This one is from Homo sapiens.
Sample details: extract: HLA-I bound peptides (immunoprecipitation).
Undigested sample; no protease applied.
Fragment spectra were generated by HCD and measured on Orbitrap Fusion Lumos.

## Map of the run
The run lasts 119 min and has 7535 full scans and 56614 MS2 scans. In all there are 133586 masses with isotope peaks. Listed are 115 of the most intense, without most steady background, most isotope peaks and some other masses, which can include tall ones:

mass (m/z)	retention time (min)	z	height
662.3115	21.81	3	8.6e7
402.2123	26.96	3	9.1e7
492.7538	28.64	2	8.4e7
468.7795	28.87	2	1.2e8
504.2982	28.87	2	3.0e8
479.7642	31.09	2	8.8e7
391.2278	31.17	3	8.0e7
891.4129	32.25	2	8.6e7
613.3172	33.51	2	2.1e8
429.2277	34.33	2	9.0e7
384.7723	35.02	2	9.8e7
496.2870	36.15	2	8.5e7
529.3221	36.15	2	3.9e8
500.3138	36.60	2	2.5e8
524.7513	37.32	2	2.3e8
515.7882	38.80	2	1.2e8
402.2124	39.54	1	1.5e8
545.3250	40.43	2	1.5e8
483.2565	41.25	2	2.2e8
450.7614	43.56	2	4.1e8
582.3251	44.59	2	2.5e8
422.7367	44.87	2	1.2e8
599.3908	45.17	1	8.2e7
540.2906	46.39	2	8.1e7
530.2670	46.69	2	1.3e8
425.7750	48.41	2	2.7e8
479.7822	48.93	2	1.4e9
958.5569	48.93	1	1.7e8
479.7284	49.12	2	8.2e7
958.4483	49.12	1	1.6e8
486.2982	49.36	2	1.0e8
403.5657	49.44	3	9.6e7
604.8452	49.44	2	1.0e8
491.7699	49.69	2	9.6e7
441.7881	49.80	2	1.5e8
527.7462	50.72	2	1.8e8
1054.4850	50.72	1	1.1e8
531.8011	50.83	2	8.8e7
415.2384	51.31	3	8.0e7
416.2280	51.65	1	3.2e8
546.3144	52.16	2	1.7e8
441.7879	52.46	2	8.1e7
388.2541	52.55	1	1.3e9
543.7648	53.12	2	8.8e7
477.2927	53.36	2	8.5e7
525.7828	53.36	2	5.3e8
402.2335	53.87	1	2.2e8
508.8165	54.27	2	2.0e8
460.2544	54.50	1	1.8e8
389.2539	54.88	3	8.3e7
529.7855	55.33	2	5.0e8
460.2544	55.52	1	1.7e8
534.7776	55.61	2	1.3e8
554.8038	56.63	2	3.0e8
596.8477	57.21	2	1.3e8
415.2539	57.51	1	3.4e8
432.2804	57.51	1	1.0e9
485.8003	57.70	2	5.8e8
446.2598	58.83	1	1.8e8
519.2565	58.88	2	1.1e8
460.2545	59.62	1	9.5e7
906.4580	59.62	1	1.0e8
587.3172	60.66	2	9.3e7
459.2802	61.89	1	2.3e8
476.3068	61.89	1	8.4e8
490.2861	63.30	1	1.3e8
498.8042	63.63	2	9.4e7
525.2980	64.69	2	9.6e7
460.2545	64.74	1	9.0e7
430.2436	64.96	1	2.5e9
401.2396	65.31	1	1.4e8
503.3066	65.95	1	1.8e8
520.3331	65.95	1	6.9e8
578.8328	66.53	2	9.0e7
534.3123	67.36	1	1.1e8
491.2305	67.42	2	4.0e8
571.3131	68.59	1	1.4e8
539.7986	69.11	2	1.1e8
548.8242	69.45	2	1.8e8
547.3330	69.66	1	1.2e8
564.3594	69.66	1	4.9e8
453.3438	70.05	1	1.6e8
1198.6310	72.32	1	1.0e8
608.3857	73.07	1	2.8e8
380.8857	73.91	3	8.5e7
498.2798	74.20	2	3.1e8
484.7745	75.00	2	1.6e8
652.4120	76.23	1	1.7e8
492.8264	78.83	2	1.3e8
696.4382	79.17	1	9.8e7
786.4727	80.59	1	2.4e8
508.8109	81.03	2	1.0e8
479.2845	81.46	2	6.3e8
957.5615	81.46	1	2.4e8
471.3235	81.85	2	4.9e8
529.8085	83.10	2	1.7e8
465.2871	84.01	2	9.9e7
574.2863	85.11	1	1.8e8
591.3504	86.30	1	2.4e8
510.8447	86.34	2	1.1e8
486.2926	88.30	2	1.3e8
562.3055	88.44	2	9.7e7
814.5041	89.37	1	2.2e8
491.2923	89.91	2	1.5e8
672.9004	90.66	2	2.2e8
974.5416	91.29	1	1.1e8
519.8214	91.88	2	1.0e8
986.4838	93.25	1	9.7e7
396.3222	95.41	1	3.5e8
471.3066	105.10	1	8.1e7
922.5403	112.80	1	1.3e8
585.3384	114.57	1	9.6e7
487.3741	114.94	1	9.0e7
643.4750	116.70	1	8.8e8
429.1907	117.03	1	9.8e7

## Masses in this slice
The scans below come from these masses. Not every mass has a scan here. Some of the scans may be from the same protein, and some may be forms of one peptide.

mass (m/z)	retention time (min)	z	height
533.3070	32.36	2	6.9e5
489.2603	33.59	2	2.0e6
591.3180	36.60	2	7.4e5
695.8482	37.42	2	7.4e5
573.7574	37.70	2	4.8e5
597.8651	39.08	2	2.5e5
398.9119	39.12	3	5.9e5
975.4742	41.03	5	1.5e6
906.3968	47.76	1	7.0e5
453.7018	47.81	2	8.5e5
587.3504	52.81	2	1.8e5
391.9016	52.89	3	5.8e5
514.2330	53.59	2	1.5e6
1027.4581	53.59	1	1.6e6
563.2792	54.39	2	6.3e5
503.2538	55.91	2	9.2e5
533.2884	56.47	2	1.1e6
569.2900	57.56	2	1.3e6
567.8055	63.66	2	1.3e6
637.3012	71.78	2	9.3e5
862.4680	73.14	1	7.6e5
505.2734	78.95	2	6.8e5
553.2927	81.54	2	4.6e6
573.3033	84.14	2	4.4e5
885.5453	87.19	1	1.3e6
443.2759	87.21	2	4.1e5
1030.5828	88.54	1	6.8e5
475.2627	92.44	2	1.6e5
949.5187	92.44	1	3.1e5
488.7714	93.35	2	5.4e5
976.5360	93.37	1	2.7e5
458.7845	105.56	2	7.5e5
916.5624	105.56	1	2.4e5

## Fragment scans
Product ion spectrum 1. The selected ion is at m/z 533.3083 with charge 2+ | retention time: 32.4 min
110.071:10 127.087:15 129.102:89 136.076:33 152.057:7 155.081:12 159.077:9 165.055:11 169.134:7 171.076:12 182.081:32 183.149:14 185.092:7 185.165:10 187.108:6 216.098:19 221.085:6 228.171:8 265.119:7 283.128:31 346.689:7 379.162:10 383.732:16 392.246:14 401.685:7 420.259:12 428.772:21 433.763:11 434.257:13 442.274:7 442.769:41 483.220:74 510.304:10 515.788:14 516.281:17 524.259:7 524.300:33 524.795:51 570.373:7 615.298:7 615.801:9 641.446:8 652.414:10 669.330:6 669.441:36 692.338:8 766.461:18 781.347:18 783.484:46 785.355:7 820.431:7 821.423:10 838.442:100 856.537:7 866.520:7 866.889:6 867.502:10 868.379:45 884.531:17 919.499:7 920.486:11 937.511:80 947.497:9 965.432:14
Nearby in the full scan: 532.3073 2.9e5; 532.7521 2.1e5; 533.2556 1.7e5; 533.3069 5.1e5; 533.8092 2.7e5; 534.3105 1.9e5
What it could be: {"KVSRVVNTY": 0.99}
Matched peaks: 182.081 = y1 +Y | 283.128 = y2 +T | 838.442 = y7 | 937.511 = y8 +V | 228.171 = b2 +KV | 570.373 = b5 +SRV | 669.441 = b6 +V | 783.484 = b7 +N | 392.246 = b7++ | 884.531 = b8 +T | 442.769 = b8++ | 265.119 = y2-H2O | 379.162 = y3-H2O | 820.431 = y7-H2O | 821.423 = y7-NH3 | 919.499 = y8-H2O | 920.486 = y8-NH3 | 652.414 = b6-NH3 | 766.461 = b7-NH3 | 383.732 = b7-NH3++ | 866.520 = b8-H2O | 867.502 = b8-NH3 | 433.763 = b8-H2O++ | 434.257 = b8-NH3++ | 641.446 = a6 | 856.537 = a8 | 524.300 = parent-H2O++ | 524.795 = parent-NH3++ | 187.108 = int VS | 216.098 = int NT | 442.274 = int VSRV | 136.076 = Imm-Y

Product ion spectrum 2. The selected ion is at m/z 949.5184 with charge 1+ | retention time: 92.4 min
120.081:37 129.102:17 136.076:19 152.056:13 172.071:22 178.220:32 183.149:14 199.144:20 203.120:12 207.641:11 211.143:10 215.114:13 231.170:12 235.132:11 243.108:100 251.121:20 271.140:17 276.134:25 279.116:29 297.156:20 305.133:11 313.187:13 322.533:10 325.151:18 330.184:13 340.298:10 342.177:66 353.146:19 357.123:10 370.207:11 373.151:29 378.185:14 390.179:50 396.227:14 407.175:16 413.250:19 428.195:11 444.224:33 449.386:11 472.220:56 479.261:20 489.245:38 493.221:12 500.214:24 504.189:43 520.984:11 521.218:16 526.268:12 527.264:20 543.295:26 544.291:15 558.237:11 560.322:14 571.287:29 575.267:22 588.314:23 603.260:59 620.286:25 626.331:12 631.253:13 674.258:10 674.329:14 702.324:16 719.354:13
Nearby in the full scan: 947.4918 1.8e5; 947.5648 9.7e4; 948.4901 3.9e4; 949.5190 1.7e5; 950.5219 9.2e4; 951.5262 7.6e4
What it could be: {"VVNGAFMVL": 0.90}
Matched peaks: 231.170 = y2 +VL | 199.144 = b2 +VV | 313.187 = b3 +N | 370.207 = b4 +G | 588.314 = b6 +AF | 719.354 = b7 +M | 571.287 = b6-NH3 | 702.324 = b7-NH3 | 560.322 = a6 | 120.081 = Imm-F

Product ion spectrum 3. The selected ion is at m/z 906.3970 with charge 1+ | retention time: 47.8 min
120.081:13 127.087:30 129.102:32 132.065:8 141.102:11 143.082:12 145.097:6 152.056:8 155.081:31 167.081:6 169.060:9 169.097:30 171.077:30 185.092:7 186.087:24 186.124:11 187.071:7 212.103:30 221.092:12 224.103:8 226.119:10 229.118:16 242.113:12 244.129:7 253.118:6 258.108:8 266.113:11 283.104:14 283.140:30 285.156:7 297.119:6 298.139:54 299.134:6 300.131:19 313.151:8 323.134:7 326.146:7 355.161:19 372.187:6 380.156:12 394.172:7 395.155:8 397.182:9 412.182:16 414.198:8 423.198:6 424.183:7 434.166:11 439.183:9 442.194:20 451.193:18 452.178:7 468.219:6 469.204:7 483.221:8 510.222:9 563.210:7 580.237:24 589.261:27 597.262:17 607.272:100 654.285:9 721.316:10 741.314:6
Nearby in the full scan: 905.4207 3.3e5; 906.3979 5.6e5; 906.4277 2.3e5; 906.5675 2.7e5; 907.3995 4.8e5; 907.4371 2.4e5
What it could be: {"GQNPAEGSF": 0.99}
Matched peaks: 253.118 = y2 +SF | 439.183 = y4 +EG | 510.222 = y5 +A | 607.272 = y6 +P | 721.316 = y7 +N | 186.087 = b2 +GQ | 300.131 = b3 +N | 397.182 = b4 +P | 468.219 = b5 +A | 597.262 = b6 +E | 654.285 = b7 +G | 741.314 = b8 +S | 589.261 = y6-H2O | 380.156 = b4-NH3 | 451.193 = b5-NH3 | 580.237 = b6-NH3 | 258.108 = int AEG | 283.140 = int NPA | 298.139 = int PAE | 355.161 = int PAEG | 412.182 = int NPAE | 442.194 = int PAEGS | 120.081 = Imm-F

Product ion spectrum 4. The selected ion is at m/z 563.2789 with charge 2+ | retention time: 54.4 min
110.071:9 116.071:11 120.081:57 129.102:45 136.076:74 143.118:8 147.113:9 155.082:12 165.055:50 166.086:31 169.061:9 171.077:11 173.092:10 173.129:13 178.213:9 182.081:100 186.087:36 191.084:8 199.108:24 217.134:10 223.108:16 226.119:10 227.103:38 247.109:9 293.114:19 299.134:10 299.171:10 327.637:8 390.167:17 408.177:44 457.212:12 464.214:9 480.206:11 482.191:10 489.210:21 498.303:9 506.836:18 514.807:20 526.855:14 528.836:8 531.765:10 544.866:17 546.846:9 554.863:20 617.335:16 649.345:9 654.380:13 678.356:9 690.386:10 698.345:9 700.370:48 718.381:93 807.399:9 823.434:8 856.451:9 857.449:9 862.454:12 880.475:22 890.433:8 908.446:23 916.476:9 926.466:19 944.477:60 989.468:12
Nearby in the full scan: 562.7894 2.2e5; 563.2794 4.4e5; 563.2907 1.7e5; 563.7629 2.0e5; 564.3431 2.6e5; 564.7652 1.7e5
What it could be: {"KVM[Oxidation]LETPEY": 0.90}
Matched peaks: 182.081 = y1 +Y | 408.177 = y3 +PE | 617.335 = b5 | 718.381 = b6 +T | 944.477 = b8 +PE | 293.114 = y2-H2O | 390.167 = y3-H2O | 654.380 = b6-CH4SO | 700.370 = b6-H2O | 880.475 = b8-CH4SO | 926.466 = b8-H2O | 690.386 = a6 | 916.476 = a8 | 136.076 = Imm-Y

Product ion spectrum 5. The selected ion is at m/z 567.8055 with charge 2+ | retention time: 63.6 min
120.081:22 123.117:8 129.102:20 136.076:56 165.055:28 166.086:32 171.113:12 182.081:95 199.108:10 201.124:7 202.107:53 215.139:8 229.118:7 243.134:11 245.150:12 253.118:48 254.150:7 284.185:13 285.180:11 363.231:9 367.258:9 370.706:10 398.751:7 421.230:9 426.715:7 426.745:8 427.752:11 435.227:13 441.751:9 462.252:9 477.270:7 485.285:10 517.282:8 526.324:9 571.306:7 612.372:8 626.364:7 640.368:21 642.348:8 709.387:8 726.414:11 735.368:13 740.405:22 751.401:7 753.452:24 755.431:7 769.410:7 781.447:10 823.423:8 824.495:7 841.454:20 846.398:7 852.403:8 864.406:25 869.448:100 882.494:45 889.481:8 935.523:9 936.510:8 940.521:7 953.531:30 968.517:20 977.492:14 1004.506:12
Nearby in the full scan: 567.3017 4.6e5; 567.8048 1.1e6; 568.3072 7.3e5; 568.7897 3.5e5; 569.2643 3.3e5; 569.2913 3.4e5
What it could be: {"TPLKEALEAY": 0.99}
Matched peaks: 182.081 = y1 +Y | 253.118 = y2 +A | 823.423 = y7 | 936.510 = y8 +L | 517.282 = y9++ +P | 199.108 = b2 +TP | 640.368 = b6 | 753.452 = b7 +L | 882.494 = b8 +E | 441.751 = b8++ | 953.531 = b9 +A | 477.270 = b9++ | 935.523 = b9-H2O | 171.113 = a2 | 612.372 = a6 | 136.076 = Imm-Y

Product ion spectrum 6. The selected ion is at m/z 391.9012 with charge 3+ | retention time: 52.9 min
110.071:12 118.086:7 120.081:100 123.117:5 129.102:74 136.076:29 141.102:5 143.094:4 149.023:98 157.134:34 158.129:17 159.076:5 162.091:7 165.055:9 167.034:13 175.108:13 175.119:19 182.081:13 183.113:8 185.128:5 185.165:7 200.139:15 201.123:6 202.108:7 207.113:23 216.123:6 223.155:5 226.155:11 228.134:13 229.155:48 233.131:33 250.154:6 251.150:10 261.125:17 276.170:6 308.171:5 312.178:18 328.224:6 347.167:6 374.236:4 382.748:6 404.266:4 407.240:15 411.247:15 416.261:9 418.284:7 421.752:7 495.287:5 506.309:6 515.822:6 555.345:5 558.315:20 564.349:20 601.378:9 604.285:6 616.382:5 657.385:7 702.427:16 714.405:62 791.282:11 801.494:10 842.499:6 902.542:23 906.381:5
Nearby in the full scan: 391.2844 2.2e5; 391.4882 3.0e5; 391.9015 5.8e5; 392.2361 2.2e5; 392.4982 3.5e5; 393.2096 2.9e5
What it could be: {"AIFKGVFVHR": 0.99}
Matched peaks: 175.119 = y1 +R | 312.178 = y2 +H | 411.247 = y3 +V | 558.315 = y4 +F | 657.385 = y5 +V | 714.405 = y6 +G | 842.499 = y7 +K | 421.752 = y7++ | 495.287 = y8++ +F | 185.128 = b2 +AI | 616.382 = b6 | 250.154 = b5-H2O++ | 157.134 = a2 | 110.071 = Imm-H | 120.081 = Imm-F

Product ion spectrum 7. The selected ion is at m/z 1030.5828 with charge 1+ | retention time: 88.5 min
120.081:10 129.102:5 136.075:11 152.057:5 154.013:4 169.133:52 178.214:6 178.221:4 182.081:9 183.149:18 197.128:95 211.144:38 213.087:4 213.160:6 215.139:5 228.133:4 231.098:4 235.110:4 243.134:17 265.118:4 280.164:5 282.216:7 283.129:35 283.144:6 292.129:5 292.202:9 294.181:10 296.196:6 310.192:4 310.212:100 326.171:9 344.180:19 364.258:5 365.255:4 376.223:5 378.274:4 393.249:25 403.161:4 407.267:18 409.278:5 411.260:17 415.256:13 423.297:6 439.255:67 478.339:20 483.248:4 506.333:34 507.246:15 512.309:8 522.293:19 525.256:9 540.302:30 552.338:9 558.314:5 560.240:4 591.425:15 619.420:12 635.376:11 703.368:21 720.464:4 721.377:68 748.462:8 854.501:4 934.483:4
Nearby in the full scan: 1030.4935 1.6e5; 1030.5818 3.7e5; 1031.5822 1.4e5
What it could be: {"LPVPVLETY": 0.99}
Matched peaks: 182.081 = y1 +Y | 283.129 = y2 +T | 525.256 = y4 +LE | 721.377 = y6 +PV | 211.144 = b2 +LP | 310.212 = b3 +V | 407.267 = b4 +P | 506.333 = b5 +V | 619.420 = b6 +L | 748.462 = b7 +E | 265.118 = y2-H2O | 507.246 = y4-H2O | 703.368 = y6-H2O | 183.149 = a2 | 282.216 = a3 | 478.339 = a5 | 591.425 = a6 | 720.464 = a7 | 169.133 = int PV-CO | 197.128 = int PV | 213.087 = int ET-H2O | 213.160 = int VL | 215.139 = int LE-CO | 231.098 = int ET | 243.134 = int LE | 294.181 = int PVP | 296.196 = int VPV | 326.171 = int LET-H2O | 344.180 = int LET | 393.249 = int PVPV | 409.278 = int VPVL | 439.255 = int PVLE | 540.302 = int PVLET | 635.376 = int PVPVLE | 136.075 = Imm-Y

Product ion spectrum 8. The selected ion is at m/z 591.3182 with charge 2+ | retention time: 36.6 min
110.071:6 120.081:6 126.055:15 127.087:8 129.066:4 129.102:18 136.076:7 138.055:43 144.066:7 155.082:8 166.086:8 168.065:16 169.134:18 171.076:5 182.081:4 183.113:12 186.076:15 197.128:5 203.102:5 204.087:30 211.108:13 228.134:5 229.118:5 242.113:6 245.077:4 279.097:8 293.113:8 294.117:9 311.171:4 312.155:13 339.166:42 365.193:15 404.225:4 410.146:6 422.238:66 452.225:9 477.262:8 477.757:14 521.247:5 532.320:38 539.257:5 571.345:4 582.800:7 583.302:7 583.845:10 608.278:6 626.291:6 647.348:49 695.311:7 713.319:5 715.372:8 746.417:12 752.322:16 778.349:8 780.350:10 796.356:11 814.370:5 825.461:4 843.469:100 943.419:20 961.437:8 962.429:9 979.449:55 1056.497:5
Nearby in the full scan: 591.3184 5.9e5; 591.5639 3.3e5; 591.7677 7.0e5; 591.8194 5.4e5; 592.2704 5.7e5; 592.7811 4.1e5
What it could be: {"[Gln->pyro-Glu]-QVQPVDGATRK": 0.99}
Matched peaks: 532.320 = y5 | 647.348 = y6 +D | 746.417 = y7 +V | 843.469 = y8 +P | 422.238 = y8++ | 211.108 = b2 +[Gln->pyro-Glu]-QV | 339.166 = b3 +Q | 129.102 = y1-H2O | 825.461 = y8-H2O | 477.262 = y9-H2O++ | 477.757 = y9-NH3++ | 183.113 = a2 | 311.171 = a3 | 582.800 = parent-NH3++ | 129.066 = int GA | 169.134 = int PV-CO | 197.128 = int PV | 228.134 = int VQ | 312.155 = int PVD | 583.302 = parent-NH3++ isotope

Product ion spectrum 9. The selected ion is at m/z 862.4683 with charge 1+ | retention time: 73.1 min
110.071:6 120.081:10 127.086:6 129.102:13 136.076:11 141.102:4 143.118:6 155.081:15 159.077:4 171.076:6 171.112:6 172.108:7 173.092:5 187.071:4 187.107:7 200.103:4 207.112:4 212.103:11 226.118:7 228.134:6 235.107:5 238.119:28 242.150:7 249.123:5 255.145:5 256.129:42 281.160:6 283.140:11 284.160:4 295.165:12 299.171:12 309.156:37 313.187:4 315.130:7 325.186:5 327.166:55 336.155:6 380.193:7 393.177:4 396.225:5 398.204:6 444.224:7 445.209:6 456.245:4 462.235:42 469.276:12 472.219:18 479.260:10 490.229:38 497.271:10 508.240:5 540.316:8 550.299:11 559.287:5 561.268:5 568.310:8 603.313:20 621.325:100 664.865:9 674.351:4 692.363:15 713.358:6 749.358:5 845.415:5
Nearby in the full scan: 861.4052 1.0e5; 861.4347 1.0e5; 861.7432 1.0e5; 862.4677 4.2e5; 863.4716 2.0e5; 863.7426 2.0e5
What it could be: {"GLAPGTAYL": 0.99}
Matched peaks: 295.165 = y2 +YL | 621.325 = y6 | 692.363 = y7 +A | 171.112 = b2 +GL | 242.150 = b3 +A | 396.225 = b5 +PG | 497.271 = b6 +T | 568.310 = b7 +A | 603.313 = y6-H2O | 674.351 = y7-H2O | 479.260 = b6-H2O | 550.299 = b7-H2O | 713.358 = b8-H2O | 143.118 = a2 | 469.276 = a6 | 540.316 = a7 | 226.118 = int APG | 238.119 = int PGT-H2O | 256.129 = int PGT | 327.166 = int APGT | 336.155 = int TAY | 393.177 = int GTAY | 490.229 = int PGTAY | 136.076 = Imm-Y

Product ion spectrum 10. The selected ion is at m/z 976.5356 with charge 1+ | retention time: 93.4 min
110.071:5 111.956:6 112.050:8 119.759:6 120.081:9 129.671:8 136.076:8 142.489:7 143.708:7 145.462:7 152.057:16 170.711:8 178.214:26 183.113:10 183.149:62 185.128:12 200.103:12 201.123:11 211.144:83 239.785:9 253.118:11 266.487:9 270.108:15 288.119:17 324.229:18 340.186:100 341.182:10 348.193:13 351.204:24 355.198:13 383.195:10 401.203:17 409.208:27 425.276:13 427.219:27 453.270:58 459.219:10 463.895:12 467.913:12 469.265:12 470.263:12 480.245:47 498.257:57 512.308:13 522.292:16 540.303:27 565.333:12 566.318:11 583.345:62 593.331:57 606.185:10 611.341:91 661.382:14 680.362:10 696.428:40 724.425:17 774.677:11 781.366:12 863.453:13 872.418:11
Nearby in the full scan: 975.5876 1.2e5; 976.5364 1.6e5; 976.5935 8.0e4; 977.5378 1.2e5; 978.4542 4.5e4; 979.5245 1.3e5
What it could be: {"LPLESALSF": 0.99}
Matched peaks: 253.118 = y2 +SF | 863.453 = y8 | 211.144 = b2 +LP | 324.229 = b3 +L | 453.270 = b4 +E | 540.303 = b5 +S | 611.341 = b6 +A | 724.425 = b7 +L | 348.193 = y3-H2O | 522.292 = b5-H2O | 593.331 = b6-H2O | 183.149 = a2 | 425.276 = a4 | 512.308 = a5 | 583.345 = a6 | 696.428 = a7 | 270.108 = int ESA-H2O | 288.119 = int ESA | 340.186 = int PLE | 401.203 = int LESA | 427.219 = int PLES | 498.257 = int PLESA | 120.081 = Imm-F

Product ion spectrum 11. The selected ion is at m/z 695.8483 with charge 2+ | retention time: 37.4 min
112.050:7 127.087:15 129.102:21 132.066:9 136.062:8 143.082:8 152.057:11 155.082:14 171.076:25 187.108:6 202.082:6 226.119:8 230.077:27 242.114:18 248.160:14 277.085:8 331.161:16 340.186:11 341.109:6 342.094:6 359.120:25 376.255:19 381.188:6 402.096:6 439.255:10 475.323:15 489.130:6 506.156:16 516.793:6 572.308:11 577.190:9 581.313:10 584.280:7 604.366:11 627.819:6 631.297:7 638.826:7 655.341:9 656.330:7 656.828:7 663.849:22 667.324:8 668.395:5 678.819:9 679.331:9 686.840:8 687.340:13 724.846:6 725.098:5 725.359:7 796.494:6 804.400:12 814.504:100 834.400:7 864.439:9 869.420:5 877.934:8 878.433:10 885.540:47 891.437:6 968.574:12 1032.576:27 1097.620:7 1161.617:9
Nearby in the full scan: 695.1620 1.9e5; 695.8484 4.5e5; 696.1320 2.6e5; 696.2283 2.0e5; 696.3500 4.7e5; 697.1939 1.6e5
What it could be: {"NDEM[Oxidation]APIEVKTK": 0.99}
Matched peaks: 248.160 = y2 +TK | 376.255 = y3 +K | 475.323 = y4 +V | 604.366 = y5 +E | 814.504 = y7 +PI | 885.540 = y8 +A | 1032.576 = y9 +M[Oxidation] | 516.793 = y9++ | 1161.617 = y10 +E | 581.313 = y10++ | 638.826 = y11++ +D | 230.077 = b2 +ND | 359.120 = b3 +E | 506.156 = b4 +M[Oxidation] | 577.190 = b5 +A | 129.102 = y1-H2O | 796.494 = y7-H2O | 968.574 = y9-CH4SO | 1097.620 = y10-CH4SO | 572.308 = y10-H2O++ | 341.109 = b3-H2O | 342.094 = b3-NH3 | 489.130 = b4-NH3 | 202.082 = a2 | 663.849 = parent-CH4SO++ | 686.840 = parent-H2O++ | 687.340 = parent-NH3++ | 277.085 = int EM[Oxidation] | 340.186 = int PIE | 439.255 = int PIEV | 668.395 = int PIEVKT

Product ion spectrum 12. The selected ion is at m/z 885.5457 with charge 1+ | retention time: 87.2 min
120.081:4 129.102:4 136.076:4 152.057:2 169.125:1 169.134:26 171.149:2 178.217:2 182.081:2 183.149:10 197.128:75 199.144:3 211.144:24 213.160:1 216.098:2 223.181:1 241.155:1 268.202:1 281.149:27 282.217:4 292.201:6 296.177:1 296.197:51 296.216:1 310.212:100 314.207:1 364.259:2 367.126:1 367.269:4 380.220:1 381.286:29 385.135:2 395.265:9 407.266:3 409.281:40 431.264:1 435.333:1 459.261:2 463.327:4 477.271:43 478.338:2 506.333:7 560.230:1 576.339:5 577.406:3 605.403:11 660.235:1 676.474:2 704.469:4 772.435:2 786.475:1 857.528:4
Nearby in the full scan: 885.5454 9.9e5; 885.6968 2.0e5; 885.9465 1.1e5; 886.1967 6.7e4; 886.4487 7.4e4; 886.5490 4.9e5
What it could be: {"VPIVPVVY": 0.99}
Matched peaks: 182.081 = y1 +Y | 281.149 = y2 +V | 380.220 = y3 +V | 477.271 = y4 +P | 576.339 = y5 +V | 786.475 = y7 +PI | 197.128 = b2 +VP | 310.212 = b3 +I | 409.281 = b4 +V | 506.333 = b5 +P | 605.403 = b6 +V | 704.469 = b7 +V | 459.261 = y4-H2O | 169.134 = a2 | 282.217 = a3 | 381.286 = a4 | 478.338 = a5 | 577.406 = a6 | 676.474 = a7 | 171.149 = int VV-CO | 183.149 = int PI-CO | 199.144 = int VV | 211.144 = int PI | 213.160 = int IV | 296.197 = int VPV | 395.265 = int VPVV | 407.266 = int PIVP | 136.076 = Imm-Y

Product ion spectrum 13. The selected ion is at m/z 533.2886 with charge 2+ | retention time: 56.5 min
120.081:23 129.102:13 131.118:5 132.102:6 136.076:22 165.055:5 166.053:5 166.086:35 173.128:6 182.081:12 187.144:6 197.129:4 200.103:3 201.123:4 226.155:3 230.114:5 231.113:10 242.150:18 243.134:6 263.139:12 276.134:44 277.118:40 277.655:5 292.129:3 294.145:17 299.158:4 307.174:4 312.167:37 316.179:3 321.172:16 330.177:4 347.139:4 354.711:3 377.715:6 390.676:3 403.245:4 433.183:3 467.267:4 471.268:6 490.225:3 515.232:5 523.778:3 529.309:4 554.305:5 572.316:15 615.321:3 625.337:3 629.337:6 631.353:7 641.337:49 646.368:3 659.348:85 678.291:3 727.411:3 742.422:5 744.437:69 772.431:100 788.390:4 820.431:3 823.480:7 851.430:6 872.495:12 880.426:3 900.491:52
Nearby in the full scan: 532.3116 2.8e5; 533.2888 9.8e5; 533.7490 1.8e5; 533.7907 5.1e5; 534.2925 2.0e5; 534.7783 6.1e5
What it could be: {"RVTNTSIQF": 0.99}
Matched peaks: 166.086 = y1 +F | 294.145 = y2 +Q | 471.268 = b4 | 572.316 = b5 +T | 659.348 = b6 +S | 330.177 = b6++ | 772.431 = b7 +I | 900.491 = b8 +Q | 276.134 = y2-H2O | 277.118 = y2-NH3 | 554.305 = b5-H2O | 277.655 = b5-H2O++ | 641.337 = b6-H2O | 321.172 = b6-H2O++ | 377.715 = b7-H2O++ | 631.353 = a6 | 744.437 = a7 | 872.495 = a8 | 173.128 = int VT-CO | 201.123 = int VT | 242.150 = int IQ | 120.081 = Imm-F

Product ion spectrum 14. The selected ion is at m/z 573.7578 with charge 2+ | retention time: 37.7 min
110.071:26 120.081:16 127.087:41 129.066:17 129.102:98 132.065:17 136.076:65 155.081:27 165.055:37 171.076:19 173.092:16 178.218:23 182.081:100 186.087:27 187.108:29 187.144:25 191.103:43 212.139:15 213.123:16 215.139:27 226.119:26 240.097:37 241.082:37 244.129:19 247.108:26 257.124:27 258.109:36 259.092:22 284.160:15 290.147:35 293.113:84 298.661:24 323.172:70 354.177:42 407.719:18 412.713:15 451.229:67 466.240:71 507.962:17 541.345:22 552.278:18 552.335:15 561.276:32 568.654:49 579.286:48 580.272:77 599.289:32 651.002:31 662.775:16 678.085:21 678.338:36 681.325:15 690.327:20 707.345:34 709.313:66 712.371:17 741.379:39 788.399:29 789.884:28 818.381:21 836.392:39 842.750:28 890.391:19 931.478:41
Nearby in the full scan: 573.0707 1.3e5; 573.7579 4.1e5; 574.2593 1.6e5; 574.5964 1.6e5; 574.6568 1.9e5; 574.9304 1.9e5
What it could be: {"QQPPQQEEY": 0.99}
Matched peaks: 182.081 = y1 +Y | 890.391 = y7 | 257.124 = b2 +QQ | 354.177 = b3 +P | 451.229 = b4 +P | 579.286 = b5 +Q | 707.345 = b6 +Q | 836.392 = b7 +E | 293.113 = y2-H2O | 240.097 = b2-NH3 | 561.276 = b5-H2O | 818.381 = b7-H2O | 323.172 = int QPP | 580.272 = int PPQQE | 709.313 = int PPQQEE | 136.076 = Imm-Y

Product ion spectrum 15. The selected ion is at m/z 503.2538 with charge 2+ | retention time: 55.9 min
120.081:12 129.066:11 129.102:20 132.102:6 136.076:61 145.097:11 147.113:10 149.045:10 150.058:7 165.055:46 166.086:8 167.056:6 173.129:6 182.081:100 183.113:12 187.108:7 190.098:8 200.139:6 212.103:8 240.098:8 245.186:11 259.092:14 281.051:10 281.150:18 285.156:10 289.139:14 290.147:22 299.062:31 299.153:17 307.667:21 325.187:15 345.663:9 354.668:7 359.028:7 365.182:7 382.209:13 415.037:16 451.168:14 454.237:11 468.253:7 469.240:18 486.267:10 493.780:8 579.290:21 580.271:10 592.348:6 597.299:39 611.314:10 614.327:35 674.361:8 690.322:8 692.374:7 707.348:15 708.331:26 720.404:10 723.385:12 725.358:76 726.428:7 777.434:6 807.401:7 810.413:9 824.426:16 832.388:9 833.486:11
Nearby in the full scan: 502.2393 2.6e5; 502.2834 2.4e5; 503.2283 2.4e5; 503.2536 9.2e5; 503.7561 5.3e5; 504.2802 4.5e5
What it could be: {"NPLGSQQVY": 0.98}
Matched peaks: 182.081 = y1 +Y | 281.150 = y2 +V | 212.103 = b2 +NP | 325.187 = b3 +L | 382.209 = b4 +G | 469.240 = b5 +S | 597.299 = b6 +Q | 725.358 = b7 +Q | 824.426 = b8 +V | 365.182 = b4-NH3 | 579.290 = b6-H2O | 580.271 = b6-NH3 | 707.348 = b7-H2O | 708.331 = b7-NH3 | 807.401 = b8-NH3 | 611.314 = int PLGSQQ | 136.076 = Imm-Y

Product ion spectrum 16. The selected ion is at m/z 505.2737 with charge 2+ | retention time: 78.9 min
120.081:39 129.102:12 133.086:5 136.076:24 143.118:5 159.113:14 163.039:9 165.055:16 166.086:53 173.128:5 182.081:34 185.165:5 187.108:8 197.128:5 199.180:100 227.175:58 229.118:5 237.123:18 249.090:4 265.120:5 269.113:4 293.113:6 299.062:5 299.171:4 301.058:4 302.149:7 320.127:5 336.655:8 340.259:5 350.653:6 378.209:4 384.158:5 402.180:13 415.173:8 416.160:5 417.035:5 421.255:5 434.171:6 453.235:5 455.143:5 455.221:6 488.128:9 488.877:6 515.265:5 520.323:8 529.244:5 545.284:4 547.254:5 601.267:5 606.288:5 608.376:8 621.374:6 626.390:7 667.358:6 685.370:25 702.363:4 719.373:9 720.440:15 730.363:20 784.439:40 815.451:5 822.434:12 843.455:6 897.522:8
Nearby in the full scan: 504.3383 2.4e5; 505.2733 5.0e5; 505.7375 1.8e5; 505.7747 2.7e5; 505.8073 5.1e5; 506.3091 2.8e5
What it could be: {"LIIANTM[Oxidation]AF": 0.99}
Matched peaks: 166.086 = y1 +F | 237.123 = y2 +A | 384.158 = y3 +M[Oxidation] | 227.175 = b2 +LI | 340.259 = b3 +I | 626.390 = b6 +ANT | 606.288 = y6-CH4SO | 719.373 = y7-CH4SO | 608.376 = b6-H2O | 199.180 = a2 | 299.171 = int IAN | 320.127 = int TM[Oxidation]A | 434.171 = int ANTM[Oxidation] | 120.081 = Imm-F
Likely also present: ILVGLLHM[Oxidation]V (2+), giving 265.120 = y2 | 402.180 = y3 | 515.265 = y4 | 685.370 = y6 | 784.439 = y7 | 897.522 = y8

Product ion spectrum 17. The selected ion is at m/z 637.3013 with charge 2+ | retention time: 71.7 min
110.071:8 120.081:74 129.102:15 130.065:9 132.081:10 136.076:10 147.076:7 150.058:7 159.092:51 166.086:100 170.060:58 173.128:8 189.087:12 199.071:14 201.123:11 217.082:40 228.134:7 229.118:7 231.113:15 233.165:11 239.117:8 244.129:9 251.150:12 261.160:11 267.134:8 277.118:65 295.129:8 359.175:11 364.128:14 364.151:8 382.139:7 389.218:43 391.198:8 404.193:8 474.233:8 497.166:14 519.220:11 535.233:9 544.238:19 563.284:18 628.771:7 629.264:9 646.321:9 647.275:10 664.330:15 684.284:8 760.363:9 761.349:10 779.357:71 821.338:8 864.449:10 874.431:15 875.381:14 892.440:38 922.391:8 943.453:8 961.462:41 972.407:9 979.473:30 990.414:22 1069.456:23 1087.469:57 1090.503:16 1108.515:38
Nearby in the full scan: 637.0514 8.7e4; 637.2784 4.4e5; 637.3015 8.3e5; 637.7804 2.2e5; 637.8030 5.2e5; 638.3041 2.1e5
What it could be: {"KDFTATDLSEF": 0.99}
Matched peaks: 166.086 = y1 +F | 295.129 = y2 +E | 244.129 = b2 +KD | 391.198 = b3 +F | 563.284 = b5 +TA | 664.330 = b6 +T | 779.357 = b7 +D | 892.440 = b8 +L | 979.473 = b9 +S | 1108.515 = b10 +E | 277.118 = y2-H2O | 364.151 = y3-H2O | 474.233 = b4-H2O | 646.321 = b6-H2O | 761.349 = b7-H2O | 874.431 = b8-H2O | 961.462 = b9-H2O | 1090.503 = b10-H2O | 864.449 = a8 | 173.128 = int LS-CO | 189.087 = int TD-CO | 199.071 = int TD-H2O | 201.123 = int LS | 217.082 = int TD | 229.118 = int DL | 120.081 = Imm-F

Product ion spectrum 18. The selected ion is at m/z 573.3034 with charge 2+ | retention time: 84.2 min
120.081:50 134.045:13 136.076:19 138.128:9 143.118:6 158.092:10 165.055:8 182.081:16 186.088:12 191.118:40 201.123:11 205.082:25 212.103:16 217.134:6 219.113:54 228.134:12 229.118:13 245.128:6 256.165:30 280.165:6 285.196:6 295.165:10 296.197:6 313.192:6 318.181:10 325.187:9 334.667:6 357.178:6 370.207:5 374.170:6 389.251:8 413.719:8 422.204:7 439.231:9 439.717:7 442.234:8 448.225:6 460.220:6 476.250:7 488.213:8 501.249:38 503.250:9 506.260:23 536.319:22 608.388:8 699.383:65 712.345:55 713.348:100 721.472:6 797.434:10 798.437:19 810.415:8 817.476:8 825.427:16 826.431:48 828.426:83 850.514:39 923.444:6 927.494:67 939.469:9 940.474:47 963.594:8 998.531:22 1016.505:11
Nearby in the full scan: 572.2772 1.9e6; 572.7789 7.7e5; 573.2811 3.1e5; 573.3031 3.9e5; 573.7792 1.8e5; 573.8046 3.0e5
What it could be: {"FAVEYFTRL": 0.99}
Matched peaks: 389.251 = y3 +TRL | 536.319 = y4 +F | 699.383 = y5 +Y | 828.426 = y6 +E | 927.494 = y7 +V | 998.531 = y8 +A | 219.113 = b2 +FA | 318.181 = b3 +V | 810.415 = y6-H2O | 191.118 = a2 | 120.081 = Imm-F | 136.076 = Imm-Y

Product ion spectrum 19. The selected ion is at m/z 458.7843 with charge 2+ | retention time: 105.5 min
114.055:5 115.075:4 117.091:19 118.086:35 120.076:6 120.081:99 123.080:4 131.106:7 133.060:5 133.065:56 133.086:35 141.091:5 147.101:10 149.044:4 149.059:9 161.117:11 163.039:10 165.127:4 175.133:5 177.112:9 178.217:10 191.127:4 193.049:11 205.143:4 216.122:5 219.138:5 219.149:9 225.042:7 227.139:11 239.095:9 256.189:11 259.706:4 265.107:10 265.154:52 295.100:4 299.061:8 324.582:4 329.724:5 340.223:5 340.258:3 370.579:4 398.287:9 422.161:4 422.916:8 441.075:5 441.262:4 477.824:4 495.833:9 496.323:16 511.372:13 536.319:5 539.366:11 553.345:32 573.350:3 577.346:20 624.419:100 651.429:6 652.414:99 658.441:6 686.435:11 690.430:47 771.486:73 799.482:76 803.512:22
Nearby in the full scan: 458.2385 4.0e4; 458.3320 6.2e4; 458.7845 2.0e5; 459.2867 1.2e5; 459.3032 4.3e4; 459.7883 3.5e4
What it could be: {"[Acetyl]-ALLRGVFV": 0.99}
Matched peaks: 118.086 = y1 +V | 265.154 = y2 +F | 577.346 = y5 +RGV | 690.430 = y6 +L | 803.512 = y7 +L | 114.055 = b1 +[Acetyl]-A | 227.139 = b2 +L | 340.223 = b3 +L | 496.323 = b4 +R | 553.345 = b5 +G | 652.414 = b6 +V | 799.482 = b7 +F | 536.319 = b5-NH3 | 624.419 = a6 | 771.486 = a7 | 120.081 = Imm-F

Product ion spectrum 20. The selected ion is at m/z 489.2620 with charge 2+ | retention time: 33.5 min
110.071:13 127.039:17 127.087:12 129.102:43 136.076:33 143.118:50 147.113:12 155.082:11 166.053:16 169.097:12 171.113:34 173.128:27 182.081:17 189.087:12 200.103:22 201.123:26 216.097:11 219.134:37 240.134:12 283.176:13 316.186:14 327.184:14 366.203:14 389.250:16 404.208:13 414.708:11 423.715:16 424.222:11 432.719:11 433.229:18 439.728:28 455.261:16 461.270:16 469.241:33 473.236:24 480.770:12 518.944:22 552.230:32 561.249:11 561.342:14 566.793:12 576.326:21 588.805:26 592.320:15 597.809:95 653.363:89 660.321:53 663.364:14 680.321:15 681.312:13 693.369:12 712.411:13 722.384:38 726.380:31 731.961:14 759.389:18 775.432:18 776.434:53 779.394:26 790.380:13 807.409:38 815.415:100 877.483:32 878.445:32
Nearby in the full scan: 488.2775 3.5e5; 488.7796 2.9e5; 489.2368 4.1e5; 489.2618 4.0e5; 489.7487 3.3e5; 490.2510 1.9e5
What it could be: {"VANTHHVSL": 0.99}
Matched peaks: 219.134 = y2 +SL | 455.261 = y4 +HV | 592.320 = y5 +H | 693.369 = y6 +T | 807.409 = y7 +N | 404.208 = y7++ | 878.445 = y8 +A | 439.728 = y8++ | 171.113 = b2 +VA | 660.321 = b6 | 759.389 = b7 +V | 423.715 = b8++ +S | 201.123 = y2-H2O | 790.380 = y7-NH3 | 414.708 = b8-H2O++ | 143.118 = a2 | 110.071 = Imm-H

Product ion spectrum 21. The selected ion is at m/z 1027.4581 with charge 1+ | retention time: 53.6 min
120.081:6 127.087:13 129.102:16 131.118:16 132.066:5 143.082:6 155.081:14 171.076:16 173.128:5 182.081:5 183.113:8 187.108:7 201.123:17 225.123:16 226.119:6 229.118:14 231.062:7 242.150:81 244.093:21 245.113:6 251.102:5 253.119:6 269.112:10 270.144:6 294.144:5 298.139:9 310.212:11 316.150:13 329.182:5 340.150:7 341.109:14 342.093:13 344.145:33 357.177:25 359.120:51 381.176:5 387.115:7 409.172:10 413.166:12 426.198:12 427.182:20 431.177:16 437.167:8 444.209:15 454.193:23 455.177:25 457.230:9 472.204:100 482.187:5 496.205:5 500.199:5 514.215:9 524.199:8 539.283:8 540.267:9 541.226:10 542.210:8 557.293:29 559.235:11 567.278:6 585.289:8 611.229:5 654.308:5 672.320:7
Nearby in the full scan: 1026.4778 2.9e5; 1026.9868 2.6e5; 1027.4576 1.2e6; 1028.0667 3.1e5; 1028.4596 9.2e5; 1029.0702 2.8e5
What it could be: {"LQDDISSSY": 0.99}
Matched peaks: 182.081 = y1 +Y | 269.112 = y2 +S | 242.150 = b2 +LQ | 357.177 = b3 +D | 472.204 = b4 +D | 585.289 = b5 +I | 672.320 = b6 +S | 251.102 = y2-H2O | 454.193 = b4-H2O | 455.177 = b4-NH3 | 567.278 = b5-H2O | 654.308 = b6-H2O | 329.182 = a3 | 444.209 = a4 | 557.293 = a5 | 298.139 = int DIS-H2O | 316.150 = int DIS | 344.145 = int DDI | 359.120 = int QDD | 431.177 = int DDIS

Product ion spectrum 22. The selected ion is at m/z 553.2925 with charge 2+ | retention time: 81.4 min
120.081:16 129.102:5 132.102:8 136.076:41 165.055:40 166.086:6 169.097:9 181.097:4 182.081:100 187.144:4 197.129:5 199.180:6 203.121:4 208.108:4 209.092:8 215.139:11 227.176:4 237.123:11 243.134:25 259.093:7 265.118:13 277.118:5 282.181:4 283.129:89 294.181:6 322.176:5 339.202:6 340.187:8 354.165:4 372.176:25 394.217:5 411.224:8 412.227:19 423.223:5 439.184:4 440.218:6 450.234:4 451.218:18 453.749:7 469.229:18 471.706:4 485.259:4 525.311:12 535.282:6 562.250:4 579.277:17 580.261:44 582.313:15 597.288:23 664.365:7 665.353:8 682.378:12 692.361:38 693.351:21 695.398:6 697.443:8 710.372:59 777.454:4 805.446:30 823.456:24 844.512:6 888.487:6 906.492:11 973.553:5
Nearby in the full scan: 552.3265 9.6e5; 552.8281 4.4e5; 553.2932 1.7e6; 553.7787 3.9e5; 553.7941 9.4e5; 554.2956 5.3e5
What it could be: {"QPLEEIITY": 0.99}
Matched peaks: 182.081 = y1 +Y | 283.129 = y2 +T | 339.202 = b3 +QPL | 597.288 = b5 +EE | 710.372 = b6 +I | 823.456 = b7 +I | 265.118 = y2-H2O | 208.108 = b2-H2O | 209.092 = b2-NH3 | 322.176 = b3-NH3 | 450.234 = b4-H2O | 451.218 = b4-NH3 | 579.277 = b5-H2O | 580.261 = b5-NH3 | 692.361 = b6-H2O | 693.351 = b6-NH3 | 805.446 = b7-H2O | 906.492 = b8-H2O | 682.378 = a6 | 187.144 = int IT-CO | 197.129 = int IT-H2O | 199.180 = int II-CO | 215.139 = int IT | 227.176 = int II | 243.134 = int LE | 259.093 = int EE | 340.187 = int PLE | 354.165 = int LEE-H2O | 372.176 = int LEE | 469.229 = int PLEE | 485.259 = int LEEI | 582.313 = int PLEEI | 695.398 = int PLEEII | 136.076 = Imm-Y

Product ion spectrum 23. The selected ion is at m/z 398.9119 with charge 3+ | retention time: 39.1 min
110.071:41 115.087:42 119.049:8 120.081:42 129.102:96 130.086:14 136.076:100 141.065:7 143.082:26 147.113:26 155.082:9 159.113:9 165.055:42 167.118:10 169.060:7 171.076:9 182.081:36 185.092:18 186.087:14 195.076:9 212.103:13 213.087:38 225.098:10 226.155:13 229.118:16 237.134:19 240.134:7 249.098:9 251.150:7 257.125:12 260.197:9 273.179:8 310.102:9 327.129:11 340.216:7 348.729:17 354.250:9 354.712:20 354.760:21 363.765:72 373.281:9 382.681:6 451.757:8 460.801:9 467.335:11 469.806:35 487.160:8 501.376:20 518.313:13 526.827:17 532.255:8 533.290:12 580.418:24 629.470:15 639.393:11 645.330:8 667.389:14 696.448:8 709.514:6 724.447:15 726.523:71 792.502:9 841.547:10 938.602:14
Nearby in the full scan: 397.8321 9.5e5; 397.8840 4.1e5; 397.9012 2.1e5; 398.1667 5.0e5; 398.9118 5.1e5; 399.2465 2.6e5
What it could be: {"AANPDPKKLLK": 0.99}
Matched peaks: 147.113 = y1 +K | 260.197 = y2 +L | 373.281 = y3 +L | 501.376 = y4 +K | 629.470 = y5 +K | 726.523 = y6 +P | 363.765 = y6++ | 841.547 = y7 +D | 938.602 = y8 +P | 469.806 = y8++ | 526.827 = y9++ +N | 143.082 = b2 +AA | 257.125 = b3 +N | 129.102 = y1-H2O | 130.086 = y1-NH3 | 460.801 = y8-H2O++ | 518.313 = y9-NH3++ | 115.087 = a2 | 327.129 = int NPD | 354.250 = int PKK | 467.335 = int PKKL | 580.418 = int PKKLL

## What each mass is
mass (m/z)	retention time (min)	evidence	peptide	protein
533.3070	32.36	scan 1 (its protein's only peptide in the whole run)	KVSRVVNTY	MBIP (rests on one peptide)
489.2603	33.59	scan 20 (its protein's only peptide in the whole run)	VANTHHVSL	VNN2 (rests on one peptide)
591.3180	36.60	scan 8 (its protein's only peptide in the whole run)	[Gln->pyro-Glu]-QVQPVDGATRK	C8orf33 (rests on one peptide)
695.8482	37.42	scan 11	NDEM[Oxidation]APIEVKTK	ACAA2
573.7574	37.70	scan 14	QQPPQQEEY	MAPRE2
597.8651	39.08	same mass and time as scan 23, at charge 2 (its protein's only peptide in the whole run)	AANPDPKKLLK	ELOA (rests on one peptide)
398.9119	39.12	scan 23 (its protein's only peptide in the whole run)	AANPDPKKLLK	ELOA (rests on one peptide)
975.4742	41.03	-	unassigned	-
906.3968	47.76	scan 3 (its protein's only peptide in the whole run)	GQNPAEGSF	RNF6 (rests on one peptide)
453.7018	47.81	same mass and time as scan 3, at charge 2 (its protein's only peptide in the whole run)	GQNPAEGSF	RNF6 (rests on one peptide)
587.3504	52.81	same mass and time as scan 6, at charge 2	AIFKGVFVHR	STAG2
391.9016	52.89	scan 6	AIFKGVFVHR	STAG2
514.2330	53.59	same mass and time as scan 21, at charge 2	LQDDISSSY	SCD
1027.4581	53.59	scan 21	LQDDISSSY	SCD
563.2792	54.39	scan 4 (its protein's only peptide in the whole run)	KVM[Oxidation]LETPEY	CYRIA (rests on one peptide)
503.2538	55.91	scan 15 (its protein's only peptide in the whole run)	NPLGSQQVY	SIGLEC9 (rests on one peptide)
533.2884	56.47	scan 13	RVTNTSIQF	PNPLA2
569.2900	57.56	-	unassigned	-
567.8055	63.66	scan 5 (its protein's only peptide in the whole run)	TPLKEALEAY	POLE3 (rests on one peptide)
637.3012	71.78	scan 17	KDFTATDLSEF	ACAA2
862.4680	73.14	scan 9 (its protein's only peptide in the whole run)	GLAPGTAYL	VWA1 (rests on one peptide)
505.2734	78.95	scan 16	LIIANTM[Oxidation]AF	SCD
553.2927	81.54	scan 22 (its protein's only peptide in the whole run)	QPLEEIITY	PTGES2 (rests on one peptide)
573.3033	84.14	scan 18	FAVEYFTRL	PRKAR2A
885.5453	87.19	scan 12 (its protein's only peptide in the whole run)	VPIVPVVY	AGPAT2 (rests on one peptide)
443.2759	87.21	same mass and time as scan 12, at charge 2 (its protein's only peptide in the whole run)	VPIVPVVY	AGPAT2 (rests on one peptide)
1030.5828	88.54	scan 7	LPVPVLETY	WASF2
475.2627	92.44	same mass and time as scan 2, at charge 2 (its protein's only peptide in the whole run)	VVNGAFMVL	DCAF5 (rests on one peptide)
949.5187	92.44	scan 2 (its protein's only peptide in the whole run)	VVNGAFMVL	DCAF5 (rests on one peptide)
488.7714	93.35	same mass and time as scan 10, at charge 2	LPLESALSF	PNPLA2
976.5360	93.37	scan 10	LPLESALSF	PNPLA2
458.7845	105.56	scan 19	[Acetyl]-ALLRGVFV	ACAA2
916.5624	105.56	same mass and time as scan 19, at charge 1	[Acetyl]-ALLRGVFV	ACAA2

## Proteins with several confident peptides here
- Scans 10 and 13: 2 peptides of Patatin-like phospholipase domain-containing protein 2 (PNPLA2, Q96AD5). These scans cover residues 206-214 and 340-348 of its 504 residues.
- Scans 11, 17 and 19: 3 peptides of 3-ketoacyl-CoA thiolase, mitochondrial (ACAA2, P42765). These scans cover residues 2-9, 25-35 and 200-211 of its 397 residues.
- Scans 16 and 21: 2 peptides of Stearoyl-CoA desaturase (SCD, O00767). These scans cover residues 6-14 and 138-146 of its 359 residues.